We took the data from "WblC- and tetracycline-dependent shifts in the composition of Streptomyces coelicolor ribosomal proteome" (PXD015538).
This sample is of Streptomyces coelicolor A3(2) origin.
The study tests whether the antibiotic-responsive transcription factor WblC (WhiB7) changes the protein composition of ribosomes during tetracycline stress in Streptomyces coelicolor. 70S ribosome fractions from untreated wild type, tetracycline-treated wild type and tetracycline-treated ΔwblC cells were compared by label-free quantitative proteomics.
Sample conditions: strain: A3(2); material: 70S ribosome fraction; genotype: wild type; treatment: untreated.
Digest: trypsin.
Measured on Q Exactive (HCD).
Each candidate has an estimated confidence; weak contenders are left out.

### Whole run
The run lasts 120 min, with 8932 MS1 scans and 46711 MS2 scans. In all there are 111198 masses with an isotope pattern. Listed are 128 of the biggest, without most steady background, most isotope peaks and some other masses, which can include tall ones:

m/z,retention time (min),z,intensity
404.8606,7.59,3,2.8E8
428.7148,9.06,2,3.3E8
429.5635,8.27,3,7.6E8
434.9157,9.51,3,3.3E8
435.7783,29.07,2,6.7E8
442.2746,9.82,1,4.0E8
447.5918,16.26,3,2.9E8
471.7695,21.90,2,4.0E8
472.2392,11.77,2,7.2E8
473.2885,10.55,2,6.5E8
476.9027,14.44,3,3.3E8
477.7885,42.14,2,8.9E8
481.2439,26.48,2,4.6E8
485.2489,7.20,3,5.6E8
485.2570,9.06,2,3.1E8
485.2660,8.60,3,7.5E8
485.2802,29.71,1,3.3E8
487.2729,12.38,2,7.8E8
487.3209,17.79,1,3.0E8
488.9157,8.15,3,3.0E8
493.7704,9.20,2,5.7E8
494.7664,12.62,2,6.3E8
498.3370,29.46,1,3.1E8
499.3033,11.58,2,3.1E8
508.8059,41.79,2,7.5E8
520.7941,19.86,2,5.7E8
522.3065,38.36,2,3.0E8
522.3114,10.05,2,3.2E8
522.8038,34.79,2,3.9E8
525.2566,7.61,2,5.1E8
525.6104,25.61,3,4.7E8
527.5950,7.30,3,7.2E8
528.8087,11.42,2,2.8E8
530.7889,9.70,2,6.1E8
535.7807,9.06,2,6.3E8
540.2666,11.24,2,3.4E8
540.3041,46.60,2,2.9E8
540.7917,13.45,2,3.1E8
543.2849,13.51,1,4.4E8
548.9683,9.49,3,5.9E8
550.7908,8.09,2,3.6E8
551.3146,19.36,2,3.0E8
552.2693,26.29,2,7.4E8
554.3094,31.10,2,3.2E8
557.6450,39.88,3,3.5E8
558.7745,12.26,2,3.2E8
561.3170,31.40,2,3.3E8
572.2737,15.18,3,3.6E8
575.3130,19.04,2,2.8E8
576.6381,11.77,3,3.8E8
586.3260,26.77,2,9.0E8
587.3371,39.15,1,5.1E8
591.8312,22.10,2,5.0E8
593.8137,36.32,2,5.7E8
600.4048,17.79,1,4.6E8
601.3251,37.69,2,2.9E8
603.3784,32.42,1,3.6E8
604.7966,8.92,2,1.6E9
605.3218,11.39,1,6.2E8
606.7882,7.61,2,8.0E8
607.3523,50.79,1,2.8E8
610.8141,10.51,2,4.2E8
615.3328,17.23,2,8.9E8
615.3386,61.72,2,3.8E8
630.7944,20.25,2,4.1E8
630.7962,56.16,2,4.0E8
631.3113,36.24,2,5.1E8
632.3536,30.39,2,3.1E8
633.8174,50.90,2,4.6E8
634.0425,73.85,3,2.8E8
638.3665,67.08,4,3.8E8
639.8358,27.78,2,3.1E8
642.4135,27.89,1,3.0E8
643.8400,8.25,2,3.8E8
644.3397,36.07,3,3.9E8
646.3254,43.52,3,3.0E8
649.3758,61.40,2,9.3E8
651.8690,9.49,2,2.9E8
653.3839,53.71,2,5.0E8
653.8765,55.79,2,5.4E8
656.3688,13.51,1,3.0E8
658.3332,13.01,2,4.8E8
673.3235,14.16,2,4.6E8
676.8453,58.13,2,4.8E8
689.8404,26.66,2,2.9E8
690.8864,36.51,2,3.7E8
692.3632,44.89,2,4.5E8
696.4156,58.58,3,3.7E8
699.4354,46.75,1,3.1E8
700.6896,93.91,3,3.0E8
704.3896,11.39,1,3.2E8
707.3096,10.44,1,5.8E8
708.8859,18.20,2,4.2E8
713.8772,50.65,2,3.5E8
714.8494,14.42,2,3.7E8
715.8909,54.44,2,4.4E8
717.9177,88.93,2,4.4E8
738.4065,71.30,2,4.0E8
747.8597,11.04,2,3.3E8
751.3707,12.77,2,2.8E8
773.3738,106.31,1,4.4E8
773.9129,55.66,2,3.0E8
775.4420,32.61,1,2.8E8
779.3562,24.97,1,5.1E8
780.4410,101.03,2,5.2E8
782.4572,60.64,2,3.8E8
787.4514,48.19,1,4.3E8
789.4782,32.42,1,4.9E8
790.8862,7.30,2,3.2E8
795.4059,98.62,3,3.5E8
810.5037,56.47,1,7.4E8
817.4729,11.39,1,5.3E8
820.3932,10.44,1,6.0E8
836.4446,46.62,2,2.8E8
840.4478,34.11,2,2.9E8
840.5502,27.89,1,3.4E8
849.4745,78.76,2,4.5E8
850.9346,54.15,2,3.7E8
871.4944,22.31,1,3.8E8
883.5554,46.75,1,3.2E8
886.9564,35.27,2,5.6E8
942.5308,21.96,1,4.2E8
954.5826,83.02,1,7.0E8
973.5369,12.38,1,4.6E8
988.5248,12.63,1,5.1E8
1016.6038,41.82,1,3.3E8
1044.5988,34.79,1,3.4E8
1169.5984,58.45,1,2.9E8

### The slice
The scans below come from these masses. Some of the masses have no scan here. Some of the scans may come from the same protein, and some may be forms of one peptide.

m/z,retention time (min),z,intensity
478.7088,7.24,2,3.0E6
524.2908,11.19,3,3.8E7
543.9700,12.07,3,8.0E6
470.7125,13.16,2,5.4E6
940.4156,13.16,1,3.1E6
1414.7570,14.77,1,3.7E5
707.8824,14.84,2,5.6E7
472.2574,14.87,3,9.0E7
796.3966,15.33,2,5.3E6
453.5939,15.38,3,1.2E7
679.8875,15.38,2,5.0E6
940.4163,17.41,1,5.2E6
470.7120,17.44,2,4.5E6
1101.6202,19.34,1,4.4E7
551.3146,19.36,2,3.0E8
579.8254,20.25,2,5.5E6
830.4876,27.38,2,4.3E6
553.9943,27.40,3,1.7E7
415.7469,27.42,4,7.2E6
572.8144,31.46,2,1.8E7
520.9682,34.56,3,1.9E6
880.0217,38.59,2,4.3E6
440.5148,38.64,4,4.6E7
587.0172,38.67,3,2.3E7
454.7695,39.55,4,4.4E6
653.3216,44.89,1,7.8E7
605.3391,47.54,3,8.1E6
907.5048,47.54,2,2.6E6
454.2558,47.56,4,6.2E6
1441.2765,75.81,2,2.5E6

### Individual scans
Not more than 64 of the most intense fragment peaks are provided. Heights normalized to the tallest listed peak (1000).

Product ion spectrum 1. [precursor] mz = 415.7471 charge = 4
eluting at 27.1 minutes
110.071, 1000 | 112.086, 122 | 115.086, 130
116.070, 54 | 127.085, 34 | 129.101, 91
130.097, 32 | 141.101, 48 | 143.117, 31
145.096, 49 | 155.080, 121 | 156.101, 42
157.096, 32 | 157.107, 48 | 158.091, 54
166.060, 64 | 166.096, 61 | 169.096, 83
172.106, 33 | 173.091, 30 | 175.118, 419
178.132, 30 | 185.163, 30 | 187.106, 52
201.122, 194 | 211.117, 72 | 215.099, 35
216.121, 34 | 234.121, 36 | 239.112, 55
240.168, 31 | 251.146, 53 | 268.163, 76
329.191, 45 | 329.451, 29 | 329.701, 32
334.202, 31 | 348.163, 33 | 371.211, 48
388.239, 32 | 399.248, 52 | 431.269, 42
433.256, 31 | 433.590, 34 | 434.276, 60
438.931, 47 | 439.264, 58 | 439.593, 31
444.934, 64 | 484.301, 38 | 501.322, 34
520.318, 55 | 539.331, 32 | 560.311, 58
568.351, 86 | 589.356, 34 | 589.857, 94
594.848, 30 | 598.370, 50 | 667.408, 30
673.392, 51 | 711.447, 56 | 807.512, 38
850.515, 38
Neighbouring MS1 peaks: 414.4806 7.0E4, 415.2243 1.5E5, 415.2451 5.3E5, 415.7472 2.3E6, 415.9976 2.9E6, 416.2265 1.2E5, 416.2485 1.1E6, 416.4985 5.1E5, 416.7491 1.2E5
Peptide: VDIHTARPGIVIGRR
Confidence: 0.99
Alternative assignments: none found
Source protein: Small ribosomal subunit protein uS3 (rpsC, Q9L0D4)
What each peak is:
  110.071 imm(H)
  112.086 imm(R-NH3)
  127.085 internal PG-CO
  145.096 internal TA-CO
  155.080 internal PG
  157.107 y1-H2O
  158.091 y1-NH3
  173.091 internal TA
  175.118 y1
  187.106 a2
  211.117 internal HT-CO
  215.099 b2
  239.112 internal HT
  268.163 internal PGI
  329.191 internal TAR
  371.211 y3-NH3
  388.239 y3
  399.248 y11^3+
  434.276 y8^2+
  444.934 y12^3+
  501.322 y4
  539.331 y10-NH3^2+
  589.857 y11-NH3^2+
  598.370 y11^2+
  850.515 y8-NH3

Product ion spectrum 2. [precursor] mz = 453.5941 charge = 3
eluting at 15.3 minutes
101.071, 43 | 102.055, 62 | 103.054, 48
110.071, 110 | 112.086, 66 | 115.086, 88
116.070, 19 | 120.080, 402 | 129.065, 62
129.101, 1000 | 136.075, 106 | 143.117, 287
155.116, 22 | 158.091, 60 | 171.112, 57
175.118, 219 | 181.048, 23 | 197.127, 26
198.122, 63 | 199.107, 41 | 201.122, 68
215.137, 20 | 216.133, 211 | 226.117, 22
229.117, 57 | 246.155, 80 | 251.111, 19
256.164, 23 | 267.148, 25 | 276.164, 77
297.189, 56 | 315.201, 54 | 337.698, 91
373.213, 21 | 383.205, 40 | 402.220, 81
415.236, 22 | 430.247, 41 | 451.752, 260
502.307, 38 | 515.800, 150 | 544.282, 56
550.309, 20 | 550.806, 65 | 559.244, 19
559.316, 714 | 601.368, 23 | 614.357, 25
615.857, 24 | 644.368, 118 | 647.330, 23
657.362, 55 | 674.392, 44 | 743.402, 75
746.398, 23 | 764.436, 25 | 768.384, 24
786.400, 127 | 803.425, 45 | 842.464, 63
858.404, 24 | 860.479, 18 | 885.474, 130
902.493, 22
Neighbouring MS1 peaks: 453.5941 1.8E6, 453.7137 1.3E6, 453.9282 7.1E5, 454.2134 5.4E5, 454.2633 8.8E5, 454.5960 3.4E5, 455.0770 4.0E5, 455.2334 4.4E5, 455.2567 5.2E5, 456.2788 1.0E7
Peptide: AGISKVEIERTR
Confidence: 0.99
Alternative assignments: none found
Source protein: Small ribosomal subunit protein uS3 (rpsC, Q9L0D4)
What each peak is:
  101.071 a2
  102.055 imm(E)
  112.086 imm(R-NH3)
  129.065 b2
  143.117 internal GI-CO
  158.091 y1-NH3
  171.112 internal GI
  175.118 y1
  198.122 internal SK-H2O
  201.122 internal IS
  216.133 internal SK
  229.117 internal VE
  276.164 y2
  297.189 internal SKV-H2O
  315.201 internal SKV
  337.698 y5^2+
  373.213 y9^3+
  402.220 y6^2+
  415.236 y3-NH3
  451.752 y7^2+
  515.800 y8^2+
  544.282 y4-NH3
  550.309 y9-H2O^2+
  550.806 y9-NH3^2+
  559.316 y9^2+
  615.857 y10^2+
  644.368 y11^2+
  657.362 y5-NH3
  674.392 y5
  786.400 y6-NH3
  803.425 y6
  885.474 y7-NH3
  902.493 y7

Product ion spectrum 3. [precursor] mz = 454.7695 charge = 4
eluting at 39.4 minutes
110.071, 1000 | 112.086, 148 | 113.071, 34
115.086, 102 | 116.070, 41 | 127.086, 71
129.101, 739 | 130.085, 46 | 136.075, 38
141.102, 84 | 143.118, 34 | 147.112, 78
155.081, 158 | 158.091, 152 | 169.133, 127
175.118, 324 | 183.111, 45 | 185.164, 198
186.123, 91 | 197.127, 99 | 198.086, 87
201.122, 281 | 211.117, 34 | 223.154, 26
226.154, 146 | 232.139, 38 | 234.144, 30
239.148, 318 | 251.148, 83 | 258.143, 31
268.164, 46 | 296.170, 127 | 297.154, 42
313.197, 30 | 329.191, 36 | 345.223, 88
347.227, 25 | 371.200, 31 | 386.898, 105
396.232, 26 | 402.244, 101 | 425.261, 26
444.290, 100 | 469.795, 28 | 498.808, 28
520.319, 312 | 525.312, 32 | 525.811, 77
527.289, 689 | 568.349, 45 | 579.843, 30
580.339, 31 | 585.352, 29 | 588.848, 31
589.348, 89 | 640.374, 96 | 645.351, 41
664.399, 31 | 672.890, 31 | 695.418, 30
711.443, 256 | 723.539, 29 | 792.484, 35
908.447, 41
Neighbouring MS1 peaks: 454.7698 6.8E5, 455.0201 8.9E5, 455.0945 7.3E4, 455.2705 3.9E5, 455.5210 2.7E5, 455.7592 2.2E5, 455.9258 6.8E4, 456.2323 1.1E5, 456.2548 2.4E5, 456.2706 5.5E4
Peptide: [Carbamidomethyl]-VRVDIHTARPGIVIGR
Confidence: 0.75
Alternative assignments: none found
Source protein: Small ribosomal subunit protein uS3 (rpsC, Q9L0D4), if the peptide is right
What each peak is:
  110.071 imm(H)
  112.086 imm(R-NH3)
  127.086 internal PG-CO
  129.101 a1
  155.081 internal PG
  158.091 y1-NH3
  175.118 y1
  223.154 internal IH-CO
  232.139 y2
  251.148 internal IH
  268.164 internal PGI
  296.170 b2-NH3
  313.197 b2
  329.191 internal TAR
  345.223 y3
  371.200 internal RVD
  444.290 y4
  469.795 y9^2+
  520.319 y10^2+
  527.289 b4
  579.843 y11-H2O^2+
  580.339 y11-NH3^2+
  588.848 y11^2+
  640.374 b5
  711.443 y7

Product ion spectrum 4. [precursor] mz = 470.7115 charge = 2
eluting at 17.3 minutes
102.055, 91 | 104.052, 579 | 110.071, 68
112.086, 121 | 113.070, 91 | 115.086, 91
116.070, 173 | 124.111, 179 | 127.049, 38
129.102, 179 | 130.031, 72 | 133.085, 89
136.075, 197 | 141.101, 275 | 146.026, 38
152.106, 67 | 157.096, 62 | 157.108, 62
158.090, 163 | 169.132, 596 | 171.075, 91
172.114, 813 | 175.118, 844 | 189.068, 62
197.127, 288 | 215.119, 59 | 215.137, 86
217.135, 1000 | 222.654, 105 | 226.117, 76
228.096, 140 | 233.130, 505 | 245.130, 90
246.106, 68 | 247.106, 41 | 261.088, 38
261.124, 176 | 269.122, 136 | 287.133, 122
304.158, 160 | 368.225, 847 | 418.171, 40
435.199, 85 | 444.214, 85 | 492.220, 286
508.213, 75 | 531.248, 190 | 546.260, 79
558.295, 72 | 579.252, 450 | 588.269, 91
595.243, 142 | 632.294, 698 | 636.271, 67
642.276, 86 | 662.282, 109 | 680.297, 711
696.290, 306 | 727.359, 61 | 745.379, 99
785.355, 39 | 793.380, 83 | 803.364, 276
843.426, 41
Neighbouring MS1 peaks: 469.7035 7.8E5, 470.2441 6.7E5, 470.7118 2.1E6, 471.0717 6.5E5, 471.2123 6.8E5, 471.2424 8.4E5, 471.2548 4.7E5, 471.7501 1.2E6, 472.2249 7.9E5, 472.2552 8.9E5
Peptide: M[Oxidation]LTSGMER
Confidence: 0.99
Alternative assignments: none found
Source protein: Small ribosomal subunit protein uS3 (rpsC, Q9L0D4)
What each peak is:
  102.055 imm(E)
  104.052 imm(M)
  112.086 imm(R-NH3)
  157.108 y1-H2O
  158.090 y1-NH3
  175.118 y1
  197.127 b2-CH4SO
  228.096 internal TSG-H2O
  233.130 a2
  246.106 internal TSG
  261.124 b2
  287.133 y2-NH3
  304.158 y2
  418.171 y3-NH3
  435.199 y3
  492.220 y4
  579.252 y5
  662.282 y6-H2O
  680.297 y6
  793.380 y7

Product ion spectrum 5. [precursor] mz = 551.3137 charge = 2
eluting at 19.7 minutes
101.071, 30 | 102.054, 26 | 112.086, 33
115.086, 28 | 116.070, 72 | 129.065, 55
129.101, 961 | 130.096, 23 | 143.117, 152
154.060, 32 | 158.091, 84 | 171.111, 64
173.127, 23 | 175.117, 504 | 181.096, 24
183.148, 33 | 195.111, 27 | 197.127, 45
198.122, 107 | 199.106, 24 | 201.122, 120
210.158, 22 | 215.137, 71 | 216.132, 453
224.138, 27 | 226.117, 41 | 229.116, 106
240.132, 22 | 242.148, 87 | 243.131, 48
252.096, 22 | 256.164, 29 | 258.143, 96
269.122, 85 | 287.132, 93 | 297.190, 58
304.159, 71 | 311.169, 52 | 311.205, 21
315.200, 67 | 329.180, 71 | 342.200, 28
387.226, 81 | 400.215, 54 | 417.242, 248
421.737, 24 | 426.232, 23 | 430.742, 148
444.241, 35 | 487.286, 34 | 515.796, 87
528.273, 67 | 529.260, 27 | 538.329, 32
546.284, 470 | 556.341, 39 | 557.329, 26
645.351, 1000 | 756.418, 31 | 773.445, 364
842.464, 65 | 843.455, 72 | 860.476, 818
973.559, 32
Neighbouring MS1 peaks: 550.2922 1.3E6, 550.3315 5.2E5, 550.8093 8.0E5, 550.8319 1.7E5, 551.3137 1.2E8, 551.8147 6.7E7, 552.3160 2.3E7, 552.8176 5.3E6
Against scan 2, the neutral mass is about 257.15 Da lighter. Recurring here: that scan's b2 and y1. Moved by the same mass, divided by the ion's charge: that scan's y5 to 417.242 (y3 here), y6 to 546.284 (y4 here), y7 to 645.351 (y5 here), y8^2+ to 387.226 (y6^2+ here), y9^2+ to 430.742 (y7^2+ here).
Peptide: AGISKVEIER
Confidence: 0.99
Alternative assignments: none found
Source protein: Small ribosomal subunit protein uS3 (rpsC, Q9L0D4)
What each peak is:
  101.071 a2
  102.054 imm(E)
  112.086 imm(R-NH3)
  129.065 b2
  143.117 internal GI-CO
  158.091 y1-NH3
  171.111 internal GI
  173.127 internal IS-CO
  175.117 y1
  198.122 internal SK-H2O
  201.122 internal IS
  215.137 internal EI-CO
  216.132 internal SK
  224.138 b3-H2O
  229.116 internal VE
  240.132 internal GIS-H2O
  242.148 b3
  243.131 internal EI
  258.143 internal GIS
  287.132 y2-NH3
  297.190 internal SKV-H2O
  304.159 y2
  311.169 b4-H2O
  315.200 internal SKV
  329.180 b4
  342.200 internal VEI
  387.226 y6^2+
  400.215 y3-NH3
  417.242 y3
  421.737 y7-H2O^2+
  430.742 y7^2+
  444.241 internal SKVE
  487.286 y8^2+
  515.796 y9^2+
  528.273 y4-H2O
  529.260 y4-NH3
  538.329 b6-H2O
  546.284 y4
  556.341 b6
  645.351 y5
  756.418 y6-NH3
  773.445 y6
  842.464 y7-H2O
  843.455 y7-NH3
  860.476 y7
  973.559 y8

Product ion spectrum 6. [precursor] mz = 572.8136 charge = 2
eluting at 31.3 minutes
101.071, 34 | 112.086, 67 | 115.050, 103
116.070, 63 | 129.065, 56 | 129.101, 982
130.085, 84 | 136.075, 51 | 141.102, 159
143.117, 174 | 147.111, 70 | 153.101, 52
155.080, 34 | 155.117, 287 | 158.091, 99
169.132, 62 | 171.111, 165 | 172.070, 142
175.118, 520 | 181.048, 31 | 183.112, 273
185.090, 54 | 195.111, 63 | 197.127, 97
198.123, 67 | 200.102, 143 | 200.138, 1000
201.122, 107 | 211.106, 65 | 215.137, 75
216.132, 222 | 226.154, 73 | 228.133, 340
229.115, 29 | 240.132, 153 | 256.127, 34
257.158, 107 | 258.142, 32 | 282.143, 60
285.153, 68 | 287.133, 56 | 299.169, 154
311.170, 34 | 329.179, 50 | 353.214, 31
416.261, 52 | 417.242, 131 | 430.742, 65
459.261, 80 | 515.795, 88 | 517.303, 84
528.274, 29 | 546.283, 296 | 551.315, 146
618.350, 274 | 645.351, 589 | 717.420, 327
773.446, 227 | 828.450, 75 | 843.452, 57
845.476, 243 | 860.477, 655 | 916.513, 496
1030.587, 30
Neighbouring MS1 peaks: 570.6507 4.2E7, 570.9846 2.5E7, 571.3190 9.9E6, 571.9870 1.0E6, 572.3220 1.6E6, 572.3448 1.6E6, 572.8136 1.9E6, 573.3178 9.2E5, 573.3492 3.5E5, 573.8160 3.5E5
Compared with scan 5, this peptide measures about 43.00 Da heavier. Recurring here: scan 5's y1, y3, y4, y5, y6, y7, y7^2+ and y9^2+. Moved by the same mass: that scan's b2 to 172.070, b3 to 285.153.
Peptide: [Carbamyl]-AGISKVEIER
Confidence: 0.90
Alternative assignments: none found
Source protein: Small ribosomal subunit protein uS3 (rpsC, Q9L0D4)
What each peak is:
  112.086 imm(R-NH3)
  115.050 b1
  158.091 y1-NH3
  172.070 b2
  175.118 y1
  240.132 internal GIS-H2O
  257.158 a3
  258.142 internal GIS
  285.153 b3
  287.133 y2-NH3
  417.242 y3
  430.742 y7^2+
  515.795 y9^2+
  528.274 y4-H2O
  546.283 y4
  645.351 y5
  773.446 y6
  843.452 y7-NH3
  860.477 y7
  1030.587 y9

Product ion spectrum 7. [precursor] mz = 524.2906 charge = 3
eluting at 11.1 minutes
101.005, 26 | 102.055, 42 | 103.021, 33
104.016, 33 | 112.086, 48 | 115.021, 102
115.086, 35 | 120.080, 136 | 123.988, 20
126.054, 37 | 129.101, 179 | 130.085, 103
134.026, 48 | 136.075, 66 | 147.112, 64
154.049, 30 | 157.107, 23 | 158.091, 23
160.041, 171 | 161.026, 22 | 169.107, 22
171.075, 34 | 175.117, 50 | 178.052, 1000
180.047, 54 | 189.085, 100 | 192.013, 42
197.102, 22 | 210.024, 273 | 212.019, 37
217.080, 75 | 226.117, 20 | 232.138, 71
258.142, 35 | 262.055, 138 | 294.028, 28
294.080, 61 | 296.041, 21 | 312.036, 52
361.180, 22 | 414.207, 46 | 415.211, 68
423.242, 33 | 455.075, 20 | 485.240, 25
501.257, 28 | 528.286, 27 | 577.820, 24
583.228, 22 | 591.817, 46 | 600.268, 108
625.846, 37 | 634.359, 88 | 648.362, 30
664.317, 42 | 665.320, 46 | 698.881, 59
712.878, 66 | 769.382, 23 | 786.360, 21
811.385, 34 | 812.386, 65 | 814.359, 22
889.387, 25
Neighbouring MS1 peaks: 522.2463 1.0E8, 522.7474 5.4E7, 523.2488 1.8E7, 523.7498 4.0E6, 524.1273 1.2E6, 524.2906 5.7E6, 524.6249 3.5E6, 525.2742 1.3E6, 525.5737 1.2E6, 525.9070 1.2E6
Peptide: RGAEADKIRGQLEK
Confidence: 0.90
Alternative assignments: none found
Source protein: Small ribosomal subunit protein uS3 (rpsC, Q9L0D4)
What each peak is:
  102.055 imm(E)
  112.086 imm(R-NH3)
  129.101 y1-H2O
  130.085 y1-NH3
  147.112 y1
  197.102 b2-NH3
  258.142 y2-H2O
  414.207 b4
  485.240 b5
  591.817 b11^2+
  600.268 b6
  648.362 b12^2+
  698.881 y13-H2O^2+
  712.878 b13^2+

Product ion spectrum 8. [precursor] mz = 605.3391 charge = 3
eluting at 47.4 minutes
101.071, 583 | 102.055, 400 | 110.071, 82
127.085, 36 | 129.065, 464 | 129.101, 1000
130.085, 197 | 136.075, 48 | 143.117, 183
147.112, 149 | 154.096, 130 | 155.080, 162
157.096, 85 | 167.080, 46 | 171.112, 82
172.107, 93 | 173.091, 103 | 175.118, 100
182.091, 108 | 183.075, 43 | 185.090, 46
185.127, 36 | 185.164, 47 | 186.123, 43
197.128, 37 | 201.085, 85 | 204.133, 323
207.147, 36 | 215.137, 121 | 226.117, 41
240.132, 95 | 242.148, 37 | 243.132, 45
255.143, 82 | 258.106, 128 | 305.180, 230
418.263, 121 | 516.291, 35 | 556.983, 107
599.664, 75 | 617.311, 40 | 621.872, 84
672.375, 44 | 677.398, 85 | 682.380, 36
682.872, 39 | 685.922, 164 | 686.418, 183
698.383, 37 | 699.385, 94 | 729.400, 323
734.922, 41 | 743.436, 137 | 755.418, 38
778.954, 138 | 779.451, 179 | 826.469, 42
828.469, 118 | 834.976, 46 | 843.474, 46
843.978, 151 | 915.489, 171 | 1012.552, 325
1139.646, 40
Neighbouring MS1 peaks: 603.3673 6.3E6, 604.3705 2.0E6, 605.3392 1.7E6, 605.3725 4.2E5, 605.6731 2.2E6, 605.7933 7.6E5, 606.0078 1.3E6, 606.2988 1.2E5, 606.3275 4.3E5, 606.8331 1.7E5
Peptide: GAEADKIRGQLEKLTGK
Confidence: 0.99
Alternative assignments: none found
Source protein: Small ribosomal subunit protein uS3 (rpsC, Q9L0D4)
What each peak is:
  101.071 a2
  102.055 imm(E)
  129.065 b2
  129.101 y1-H2O
  130.085 y1-NH3
  147.112 y1
  186.123 y2-H2O
  204.133 y2
  258.106 b3
  305.180 y3
  418.263 y4
  599.664 p-NH3^3+
  621.872 y11^2+
  685.922 y12^2+
  686.418 y12^2+ M+1
  734.922 y13-NH3^2+
  743.436 y13^2+
  755.418 b14^2+
  778.954 y14^2+
  779.451 y14^2+ M+1
  843.474 y15^2+

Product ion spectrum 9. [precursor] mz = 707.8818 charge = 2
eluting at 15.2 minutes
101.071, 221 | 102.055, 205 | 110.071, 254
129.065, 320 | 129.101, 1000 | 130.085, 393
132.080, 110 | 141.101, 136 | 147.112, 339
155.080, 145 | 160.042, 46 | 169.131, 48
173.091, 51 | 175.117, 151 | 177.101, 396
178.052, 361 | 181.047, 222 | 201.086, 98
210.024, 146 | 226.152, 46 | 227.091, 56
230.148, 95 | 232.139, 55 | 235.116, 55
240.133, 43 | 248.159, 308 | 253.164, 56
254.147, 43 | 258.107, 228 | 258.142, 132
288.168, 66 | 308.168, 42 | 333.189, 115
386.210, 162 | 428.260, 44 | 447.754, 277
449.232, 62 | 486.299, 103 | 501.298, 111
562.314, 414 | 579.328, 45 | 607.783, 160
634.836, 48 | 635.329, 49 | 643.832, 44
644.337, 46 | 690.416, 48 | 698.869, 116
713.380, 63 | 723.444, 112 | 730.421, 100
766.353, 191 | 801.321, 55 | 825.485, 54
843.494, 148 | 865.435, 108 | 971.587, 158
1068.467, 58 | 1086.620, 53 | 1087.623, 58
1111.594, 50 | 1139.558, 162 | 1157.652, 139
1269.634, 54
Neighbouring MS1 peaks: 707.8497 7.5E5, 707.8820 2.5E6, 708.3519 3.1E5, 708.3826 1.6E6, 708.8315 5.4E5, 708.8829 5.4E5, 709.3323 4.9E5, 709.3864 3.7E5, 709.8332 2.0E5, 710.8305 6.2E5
Relative to scan 7, the neutral mass is about 156.10 Da lighter. Shared peaks include that scan's y1. Moved by the same mass, divided by the ion's charge: scan 7's b4 to 258.107 (b3 here), b13^2+ to 634.836 (b12^2+ here).
Peptide: GAEADKIRGQLEK
Confidence: 0.99
Alternative assignments: none found
Source protein: Small ribosomal subunit protein uS3 (rpsC, Q9L0D4)
What each peak is:
  101.071 a2
  102.055 imm(E)
  129.065 b2
  129.101 y1-H2O
  130.085 y1-NH3
  147.112 y1
  258.107 b3
  258.142 y2-H2O
  486.299 y8^2+
  579.328 y10^2+
  634.836 b12^2+
  635.329 y11-NH3^2+
  698.869 p-H2O^2+
  713.380 y6-NH3
  730.421 y6
  825.485 y7-H2O
  843.494 y7
  971.587 y8
  1086.620 y9
  1087.623 y9 M+1
  1157.652 y10

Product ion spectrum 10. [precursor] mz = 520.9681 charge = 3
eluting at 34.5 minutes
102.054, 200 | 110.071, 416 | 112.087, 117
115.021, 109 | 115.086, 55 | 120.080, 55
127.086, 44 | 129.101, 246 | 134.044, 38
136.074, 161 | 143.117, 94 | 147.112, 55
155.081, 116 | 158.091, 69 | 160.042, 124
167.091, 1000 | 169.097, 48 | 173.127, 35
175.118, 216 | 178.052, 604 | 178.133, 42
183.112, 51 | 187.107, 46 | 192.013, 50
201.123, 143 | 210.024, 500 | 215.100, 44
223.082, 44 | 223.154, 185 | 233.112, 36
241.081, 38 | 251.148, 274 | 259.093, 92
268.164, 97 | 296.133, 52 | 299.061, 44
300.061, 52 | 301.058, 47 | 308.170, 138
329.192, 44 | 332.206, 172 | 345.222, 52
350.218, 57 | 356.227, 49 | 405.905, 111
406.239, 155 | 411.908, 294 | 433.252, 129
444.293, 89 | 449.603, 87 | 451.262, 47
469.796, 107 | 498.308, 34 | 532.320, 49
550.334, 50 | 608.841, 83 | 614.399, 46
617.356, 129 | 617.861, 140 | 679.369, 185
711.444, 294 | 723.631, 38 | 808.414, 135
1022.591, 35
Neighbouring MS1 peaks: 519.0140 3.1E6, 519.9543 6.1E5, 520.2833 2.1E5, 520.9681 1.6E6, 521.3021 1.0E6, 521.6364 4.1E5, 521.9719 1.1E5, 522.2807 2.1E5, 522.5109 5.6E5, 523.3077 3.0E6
Relative to scan 1, the neutral mass is about 99.08 Da lighter. Recurring here: scan 1's b2 and y1. Shifted by that mass, divided by the ion's charge: scan 1's y12^3+ to 411.908 (y11^3+ here).
Peptide: VDIH[Carbamidomethyl]TARPGIVIGR
Confidence: 0.75
Alternative assignments: none found
Source protein: Small ribosomal subunit protein uS3 (rpsC, Q9L0D4), if the peptide is right
What each peak is:
  110.071 imm(H)
  112.087 imm(R-NH3)
  158.091 y1-NH3
  175.118 y1
  187.107 a2
  215.100 b2
  345.222 y3
  356.227 y7^2+
  411.908 y11^3+
  444.293 y4
  449.603 y12^3+
  469.796 y9^2+
  608.841 b11^2+
  614.399 y6
  617.356 y11^2+
  617.861 y11^2+ M+1
  711.444 y7
  1022.591 y10-NH3

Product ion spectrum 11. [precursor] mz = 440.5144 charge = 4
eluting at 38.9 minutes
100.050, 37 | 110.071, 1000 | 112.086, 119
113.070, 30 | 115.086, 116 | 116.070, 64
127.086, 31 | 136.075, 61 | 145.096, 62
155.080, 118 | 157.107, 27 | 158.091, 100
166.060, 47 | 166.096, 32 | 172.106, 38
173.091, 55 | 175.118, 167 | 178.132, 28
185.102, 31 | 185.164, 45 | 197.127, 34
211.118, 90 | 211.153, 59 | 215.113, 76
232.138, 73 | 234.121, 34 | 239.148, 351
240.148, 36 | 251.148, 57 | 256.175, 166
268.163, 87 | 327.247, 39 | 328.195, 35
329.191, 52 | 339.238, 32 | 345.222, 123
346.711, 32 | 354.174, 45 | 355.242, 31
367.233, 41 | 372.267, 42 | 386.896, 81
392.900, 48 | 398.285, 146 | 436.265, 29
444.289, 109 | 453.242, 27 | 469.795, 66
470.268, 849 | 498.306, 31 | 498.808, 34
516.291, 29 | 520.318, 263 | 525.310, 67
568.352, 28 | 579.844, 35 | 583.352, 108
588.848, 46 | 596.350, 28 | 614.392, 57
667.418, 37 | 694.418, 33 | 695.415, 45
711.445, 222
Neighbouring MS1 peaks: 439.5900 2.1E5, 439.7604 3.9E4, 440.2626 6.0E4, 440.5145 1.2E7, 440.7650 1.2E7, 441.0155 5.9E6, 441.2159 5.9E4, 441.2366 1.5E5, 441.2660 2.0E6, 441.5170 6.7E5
Peptide: VRVDIHTARPGIVIGR
Confidence: 0.99
Alternative assignments: none found
Source protein: Small ribosomal subunit protein uS3 (rpsC, Q9L0D4)
What each peak is:
  110.071 imm(H)
  112.086 imm(R-NH3)
  127.086 internal PG-CO
  145.096 internal TA-CO
  155.080 internal PG
  157.107 y1-H2O
  158.091 y1-NH3
  173.091 internal TA
  175.118 y1
  215.113 y2-NH3
  232.138 y2
  239.148 b2-NH3
  251.148 internal IH
  256.175 b2
  268.163 internal PGI
  327.247 a3
  328.195 y3-NH3
  329.191 internal TAR
  345.222 y3
  355.242 b3
  367.233 internal PGIV
  392.900 y11^3+
  444.289 y4
  453.242 b4-NH3
  469.795 y9^2+
  470.268 b4
  516.291 b9-NH3^2+
  520.318 y10^2+
  579.844 y11-H2O^2+
  583.352 b5
  588.848 y11^2+
  614.392 y6
  694.418 y7-NH3
  711.445 y7

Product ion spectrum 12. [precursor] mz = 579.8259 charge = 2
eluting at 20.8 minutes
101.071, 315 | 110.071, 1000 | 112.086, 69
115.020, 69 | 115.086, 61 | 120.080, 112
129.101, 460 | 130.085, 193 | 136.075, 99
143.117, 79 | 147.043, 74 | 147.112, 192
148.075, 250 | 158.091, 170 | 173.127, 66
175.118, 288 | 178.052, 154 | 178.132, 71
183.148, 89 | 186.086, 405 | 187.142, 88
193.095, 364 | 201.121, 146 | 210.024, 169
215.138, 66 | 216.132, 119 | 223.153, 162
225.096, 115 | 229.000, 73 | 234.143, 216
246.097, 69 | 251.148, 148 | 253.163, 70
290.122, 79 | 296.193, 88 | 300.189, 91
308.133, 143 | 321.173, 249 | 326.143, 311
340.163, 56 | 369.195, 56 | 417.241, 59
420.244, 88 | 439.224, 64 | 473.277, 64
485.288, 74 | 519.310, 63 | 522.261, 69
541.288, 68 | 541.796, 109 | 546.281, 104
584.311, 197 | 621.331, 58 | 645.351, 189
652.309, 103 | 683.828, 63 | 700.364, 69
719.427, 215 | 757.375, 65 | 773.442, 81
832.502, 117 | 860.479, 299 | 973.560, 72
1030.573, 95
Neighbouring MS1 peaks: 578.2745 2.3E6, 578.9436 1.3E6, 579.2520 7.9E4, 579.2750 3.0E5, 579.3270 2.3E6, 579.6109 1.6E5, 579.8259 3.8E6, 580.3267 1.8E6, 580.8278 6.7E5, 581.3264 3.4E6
Against scan 5, this peptide measures about 57.02 Da heavier. The peaks in common include scan 5's y1, y3, y4, y5, y6, y7 and y8. Shifted by that mass: that scan's b2 to 186.086.
Peptide: [Carbamidomethyl]-AGISKVEIER
Confidence: 0.85
Alternative assignments: none found
Source protein: Small ribosomal subunit protein uS3 (rpsC, Q9L0D4)
What each peak is:
  101.071 a1
  112.086 imm(R-NH3)
  158.091 a2
  175.118 y1
  186.086 b2
  417.241 y3
  546.281 y4
  645.351 y5
  773.442 y6
  860.479 y7
  973.560 y8
  1030.573 y9
Likely interfering peptide: TSHITVVVSSK (2+, m/z 579.33): y1 147.112, y2 234.143, y3 321.173, b3 326.143, y4 420.244, b4 439.224, y5 519.310, y7 719.427, y8 832.502

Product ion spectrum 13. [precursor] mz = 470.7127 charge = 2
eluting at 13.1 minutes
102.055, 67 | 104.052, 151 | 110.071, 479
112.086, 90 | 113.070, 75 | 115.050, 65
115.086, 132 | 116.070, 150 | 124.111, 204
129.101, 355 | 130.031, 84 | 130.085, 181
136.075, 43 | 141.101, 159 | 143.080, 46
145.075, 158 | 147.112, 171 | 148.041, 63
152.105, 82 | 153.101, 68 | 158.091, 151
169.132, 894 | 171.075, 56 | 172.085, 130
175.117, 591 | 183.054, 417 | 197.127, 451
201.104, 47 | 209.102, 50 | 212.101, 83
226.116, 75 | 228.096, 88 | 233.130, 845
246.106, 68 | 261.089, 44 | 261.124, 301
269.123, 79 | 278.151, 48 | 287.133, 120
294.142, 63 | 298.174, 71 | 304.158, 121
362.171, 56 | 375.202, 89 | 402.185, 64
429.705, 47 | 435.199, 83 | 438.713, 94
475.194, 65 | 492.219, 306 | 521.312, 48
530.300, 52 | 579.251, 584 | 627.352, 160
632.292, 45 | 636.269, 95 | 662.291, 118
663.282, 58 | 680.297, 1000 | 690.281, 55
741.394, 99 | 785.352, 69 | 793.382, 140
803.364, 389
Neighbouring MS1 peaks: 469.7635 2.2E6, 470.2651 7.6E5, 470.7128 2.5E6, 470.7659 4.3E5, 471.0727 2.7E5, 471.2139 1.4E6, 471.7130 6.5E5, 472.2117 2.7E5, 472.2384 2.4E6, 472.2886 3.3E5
The same precursor as scan 4, but 4 min earlier. Recurring here: that scan's b2, y1, y2, y3, y4, y5, y6 and y7.
Peptide: M[Oxidation]LTSGMER
Confidence: 0.99
Alternative assignments: none found
Source protein: Small ribosomal subunit protein uS3 (rpsC, Q9L0D4)
What each peak is:
  102.055 imm(E)
  104.052 imm(M)
  112.086 imm(R-NH3)
  158.091 y1-NH3
  175.117 y1
  197.127 b2-CH4SO
  228.096 internal TSG-H2O
  233.130 a2
  246.106 internal TSG
  261.089 internal ME
  261.124 b2
  287.133 y2-NH3
  298.174 b3-CH4SO
  304.158 y2
  362.171 b3
  435.199 y3
  438.713 p-CH4SO^2+
  475.194 y4-NH3
  492.219 y4
  579.251 y5
  662.291 y6-H2O
  680.297 y6
  793.382 y7

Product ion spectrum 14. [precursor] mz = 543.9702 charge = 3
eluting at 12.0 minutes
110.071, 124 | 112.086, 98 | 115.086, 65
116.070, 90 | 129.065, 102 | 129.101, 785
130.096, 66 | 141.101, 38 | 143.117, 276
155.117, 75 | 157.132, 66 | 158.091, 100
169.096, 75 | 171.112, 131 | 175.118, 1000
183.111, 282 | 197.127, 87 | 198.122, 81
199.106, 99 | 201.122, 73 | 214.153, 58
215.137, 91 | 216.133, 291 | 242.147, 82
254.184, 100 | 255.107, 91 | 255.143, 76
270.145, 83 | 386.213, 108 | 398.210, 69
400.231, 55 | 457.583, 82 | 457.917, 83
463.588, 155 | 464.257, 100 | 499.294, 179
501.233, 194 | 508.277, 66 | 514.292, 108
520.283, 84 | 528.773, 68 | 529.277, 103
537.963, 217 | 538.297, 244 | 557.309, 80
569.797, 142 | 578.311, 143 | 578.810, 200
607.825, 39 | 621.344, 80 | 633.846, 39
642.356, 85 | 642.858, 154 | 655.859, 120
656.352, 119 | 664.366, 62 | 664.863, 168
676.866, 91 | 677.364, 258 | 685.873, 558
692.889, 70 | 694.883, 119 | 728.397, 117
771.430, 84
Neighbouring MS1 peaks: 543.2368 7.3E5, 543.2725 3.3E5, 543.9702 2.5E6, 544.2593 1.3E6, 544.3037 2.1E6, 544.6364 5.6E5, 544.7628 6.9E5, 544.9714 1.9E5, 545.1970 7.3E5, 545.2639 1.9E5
Peptide: AGISKVEIERTRDR
Confidence: 0.30
Alternative assignments: none found
Source protein: Small ribosomal subunit protein uS3 (rpsC, Q9L0D4), if the peptide is right
What each peak is:
  112.086 imm(R-NH3)
  129.065 b2
  158.091 y1-NH3
  175.118 y1
  214.153 a3
  242.147 b3
  463.588 y11^3+
  464.257 b9^2+
  528.773 y8-H2O^2+
  529.277 y4-H2O
  537.963 p-H2O^3+
  538.297 p-NH3^3+
  578.311 y9-H2O^2+
  578.810 y9-NH3^2+
  642.356 y10-H2O^2+
  642.858 y10-NH3^2+
  685.873 y11-H2O^2+
  694.883 y11^2+
  728.397 b13^2+

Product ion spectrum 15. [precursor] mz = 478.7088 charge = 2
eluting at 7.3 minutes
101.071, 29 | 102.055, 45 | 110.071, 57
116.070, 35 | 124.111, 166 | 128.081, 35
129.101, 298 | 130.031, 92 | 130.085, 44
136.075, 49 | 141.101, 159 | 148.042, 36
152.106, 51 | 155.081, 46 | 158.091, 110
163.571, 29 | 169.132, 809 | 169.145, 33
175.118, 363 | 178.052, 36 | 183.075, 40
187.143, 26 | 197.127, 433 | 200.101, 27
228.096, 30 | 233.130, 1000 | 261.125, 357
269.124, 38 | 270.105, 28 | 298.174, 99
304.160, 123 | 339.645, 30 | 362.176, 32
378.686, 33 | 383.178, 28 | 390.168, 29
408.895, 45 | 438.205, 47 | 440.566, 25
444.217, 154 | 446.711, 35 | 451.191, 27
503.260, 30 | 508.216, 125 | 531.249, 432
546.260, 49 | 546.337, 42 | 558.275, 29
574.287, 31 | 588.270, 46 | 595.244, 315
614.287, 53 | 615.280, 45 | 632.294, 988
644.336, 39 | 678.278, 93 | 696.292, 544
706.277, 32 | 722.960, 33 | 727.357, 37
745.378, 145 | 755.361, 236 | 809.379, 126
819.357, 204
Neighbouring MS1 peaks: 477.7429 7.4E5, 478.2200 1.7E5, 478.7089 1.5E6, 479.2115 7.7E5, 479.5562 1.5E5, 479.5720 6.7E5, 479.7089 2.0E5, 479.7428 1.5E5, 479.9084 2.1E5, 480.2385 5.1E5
Compared with scan 13, this peptide measures about 15.99 Da heavier. The peaks in common include scan 13's b2, b3, y1 and y2. Shifted by that mass: scan 13's y3 to 451.191, y4 to 508.216, y5 to 595.244, y6 to 696.292, y7 to 809.379.
Peptide: M[Oxidation]LTSGM[Oxidation]ER
Confidence: 0.99
Alternative assignments: none found
Source protein: Small ribosomal subunit protein uS3 (rpsC, Q9L0D4)
What each peak is:
  102.055 imm(E)
  158.091 y1-NH3
  175.118 y1
  197.127 b2-CH4SO
  233.130 a2
  261.125 b2
  298.174 b3-CH4SO
  304.160 y2
  339.645 y6-H2O^2+
  362.176 b3
  444.217 y4-CH4SO
  446.711 p-CH4SO^2+
  451.191 y3
  508.216 y4
  531.249 y5-CH4SO
  595.244 y5
  632.294 y6-CH4SO
  678.278 y6-H2O
  696.292 y6
  745.378 y7-CH4SO
  809.379 y7

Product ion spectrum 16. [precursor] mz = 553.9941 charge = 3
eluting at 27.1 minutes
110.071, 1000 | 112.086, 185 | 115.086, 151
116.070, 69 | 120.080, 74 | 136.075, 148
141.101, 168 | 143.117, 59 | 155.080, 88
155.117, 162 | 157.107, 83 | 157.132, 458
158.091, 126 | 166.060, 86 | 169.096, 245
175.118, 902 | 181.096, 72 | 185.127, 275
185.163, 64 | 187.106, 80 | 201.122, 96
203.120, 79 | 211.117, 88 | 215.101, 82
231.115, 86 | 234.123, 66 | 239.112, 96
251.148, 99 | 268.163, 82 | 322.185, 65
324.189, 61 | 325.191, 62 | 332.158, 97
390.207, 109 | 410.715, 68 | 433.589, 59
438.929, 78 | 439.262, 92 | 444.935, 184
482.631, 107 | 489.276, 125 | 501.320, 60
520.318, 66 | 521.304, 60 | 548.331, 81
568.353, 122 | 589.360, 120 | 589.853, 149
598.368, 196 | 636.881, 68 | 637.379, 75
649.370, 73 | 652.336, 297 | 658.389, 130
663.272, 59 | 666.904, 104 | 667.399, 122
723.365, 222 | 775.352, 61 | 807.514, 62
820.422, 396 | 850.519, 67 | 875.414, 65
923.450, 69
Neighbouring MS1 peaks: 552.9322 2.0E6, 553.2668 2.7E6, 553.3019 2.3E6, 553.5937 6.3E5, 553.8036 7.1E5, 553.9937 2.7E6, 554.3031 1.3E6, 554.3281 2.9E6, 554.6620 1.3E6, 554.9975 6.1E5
Same neutral mass as scan 1, at another charge and at about the same time. The peaks in common include scan 1's b2, y1, y4, y11^2+ and y12^3+.
Peptide: VDIHTARPGIVIGRR
Confidence: 0.90
Alternative assignments: none found
Source protein: Small ribosomal subunit protein uS3 (rpsC, Q9L0D4)
What each peak is:
  110.071 imm(H)
  112.086 imm(R-NH3)
  157.107 y1-H2O
  158.091 y1-NH3
  175.118 y1
  187.106 a2
  215.101 b2
  268.163 internal PGI
  444.935 y12^3+
  482.631 y13^3+
  501.320 y4
  589.360 y11-H2O^2+
  589.853 y11-NH3^2+
  598.368 y11^2+
  658.389 y12-NH3^2+
  666.904 y12^2+
  850.519 y8-NH3

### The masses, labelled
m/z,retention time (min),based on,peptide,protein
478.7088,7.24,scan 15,M[Oxidation]LTSGM[Oxidation]ER,rpsC
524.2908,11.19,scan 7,RGAEADKIRGQLEK,rpsC
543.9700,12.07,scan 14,AGISKVEIERTRDR (only a guess),"rpsC, if the peptide is right"
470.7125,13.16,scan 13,M[Oxidation]LTSGMER,rpsC
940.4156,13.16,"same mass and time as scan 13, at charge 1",M[Oxidation]LTSGMER,rpsC
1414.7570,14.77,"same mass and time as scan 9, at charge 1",GAEADKIRGQLEK,rpsC
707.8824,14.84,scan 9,GAEADKIRGQLEK,rpsC
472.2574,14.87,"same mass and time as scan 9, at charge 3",GAEADKIRGQLEK,rpsC
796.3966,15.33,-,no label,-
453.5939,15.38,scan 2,AGISKVEIERTR,rpsC
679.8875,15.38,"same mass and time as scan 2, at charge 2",AGISKVEIERTR,rpsC
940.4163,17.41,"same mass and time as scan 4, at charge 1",M[Oxidation]LTSGMER,rpsC
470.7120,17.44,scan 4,M[Oxidation]LTSGMER,rpsC
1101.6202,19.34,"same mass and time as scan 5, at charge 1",AGISKVEIER,rpsC
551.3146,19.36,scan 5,AGISKVEIER,rpsC
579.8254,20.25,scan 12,[Carbamidomethyl]-AGISKVEIER,rpsC
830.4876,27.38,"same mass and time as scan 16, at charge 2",VDIHTARPGIVIGRR,rpsC
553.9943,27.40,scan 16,VDIHTARPGIVIGRR,rpsC
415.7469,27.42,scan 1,VDIHTARPGIVIGRR,rpsC
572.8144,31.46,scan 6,[Carbamyl]-AGISKVEIER,rpsC
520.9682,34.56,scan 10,VDIH[Carbamidomethyl]TARPGIVIGR (uncertain),"rpsC, if the peptide is right"
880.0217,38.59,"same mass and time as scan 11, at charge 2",VRVDIHTARPGIVIGR,rpsC
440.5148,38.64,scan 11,VRVDIHTARPGIVIGR,rpsC
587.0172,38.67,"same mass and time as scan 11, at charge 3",VRVDIHTARPGIVIGR,rpsC
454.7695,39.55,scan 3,[Carbamidomethyl]-VRVDIHTARPGIVIGR (uncertain),"rpsC, if the peptide is right"
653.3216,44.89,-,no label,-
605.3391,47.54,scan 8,GAEADKIRGQLEKLTGK,rpsC
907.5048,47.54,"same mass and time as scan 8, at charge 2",GAEADKIRGQLEKLTGK,rpsC
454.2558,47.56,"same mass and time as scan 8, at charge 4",GAEADKIRGQLEKLTGK,rpsC
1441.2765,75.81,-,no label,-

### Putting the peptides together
- Scans 1, 2, 4, 5, 6, 7, 8, 9, 11, 12, 13, 15 and 16: 8 peptides of Small ribosomal subunit protein uS3 (rpsC, Q9L0D4). These scans cover residues 41-60 and 63-96 of its 277 residues. Scans 3, 10 and 14 may belong here too.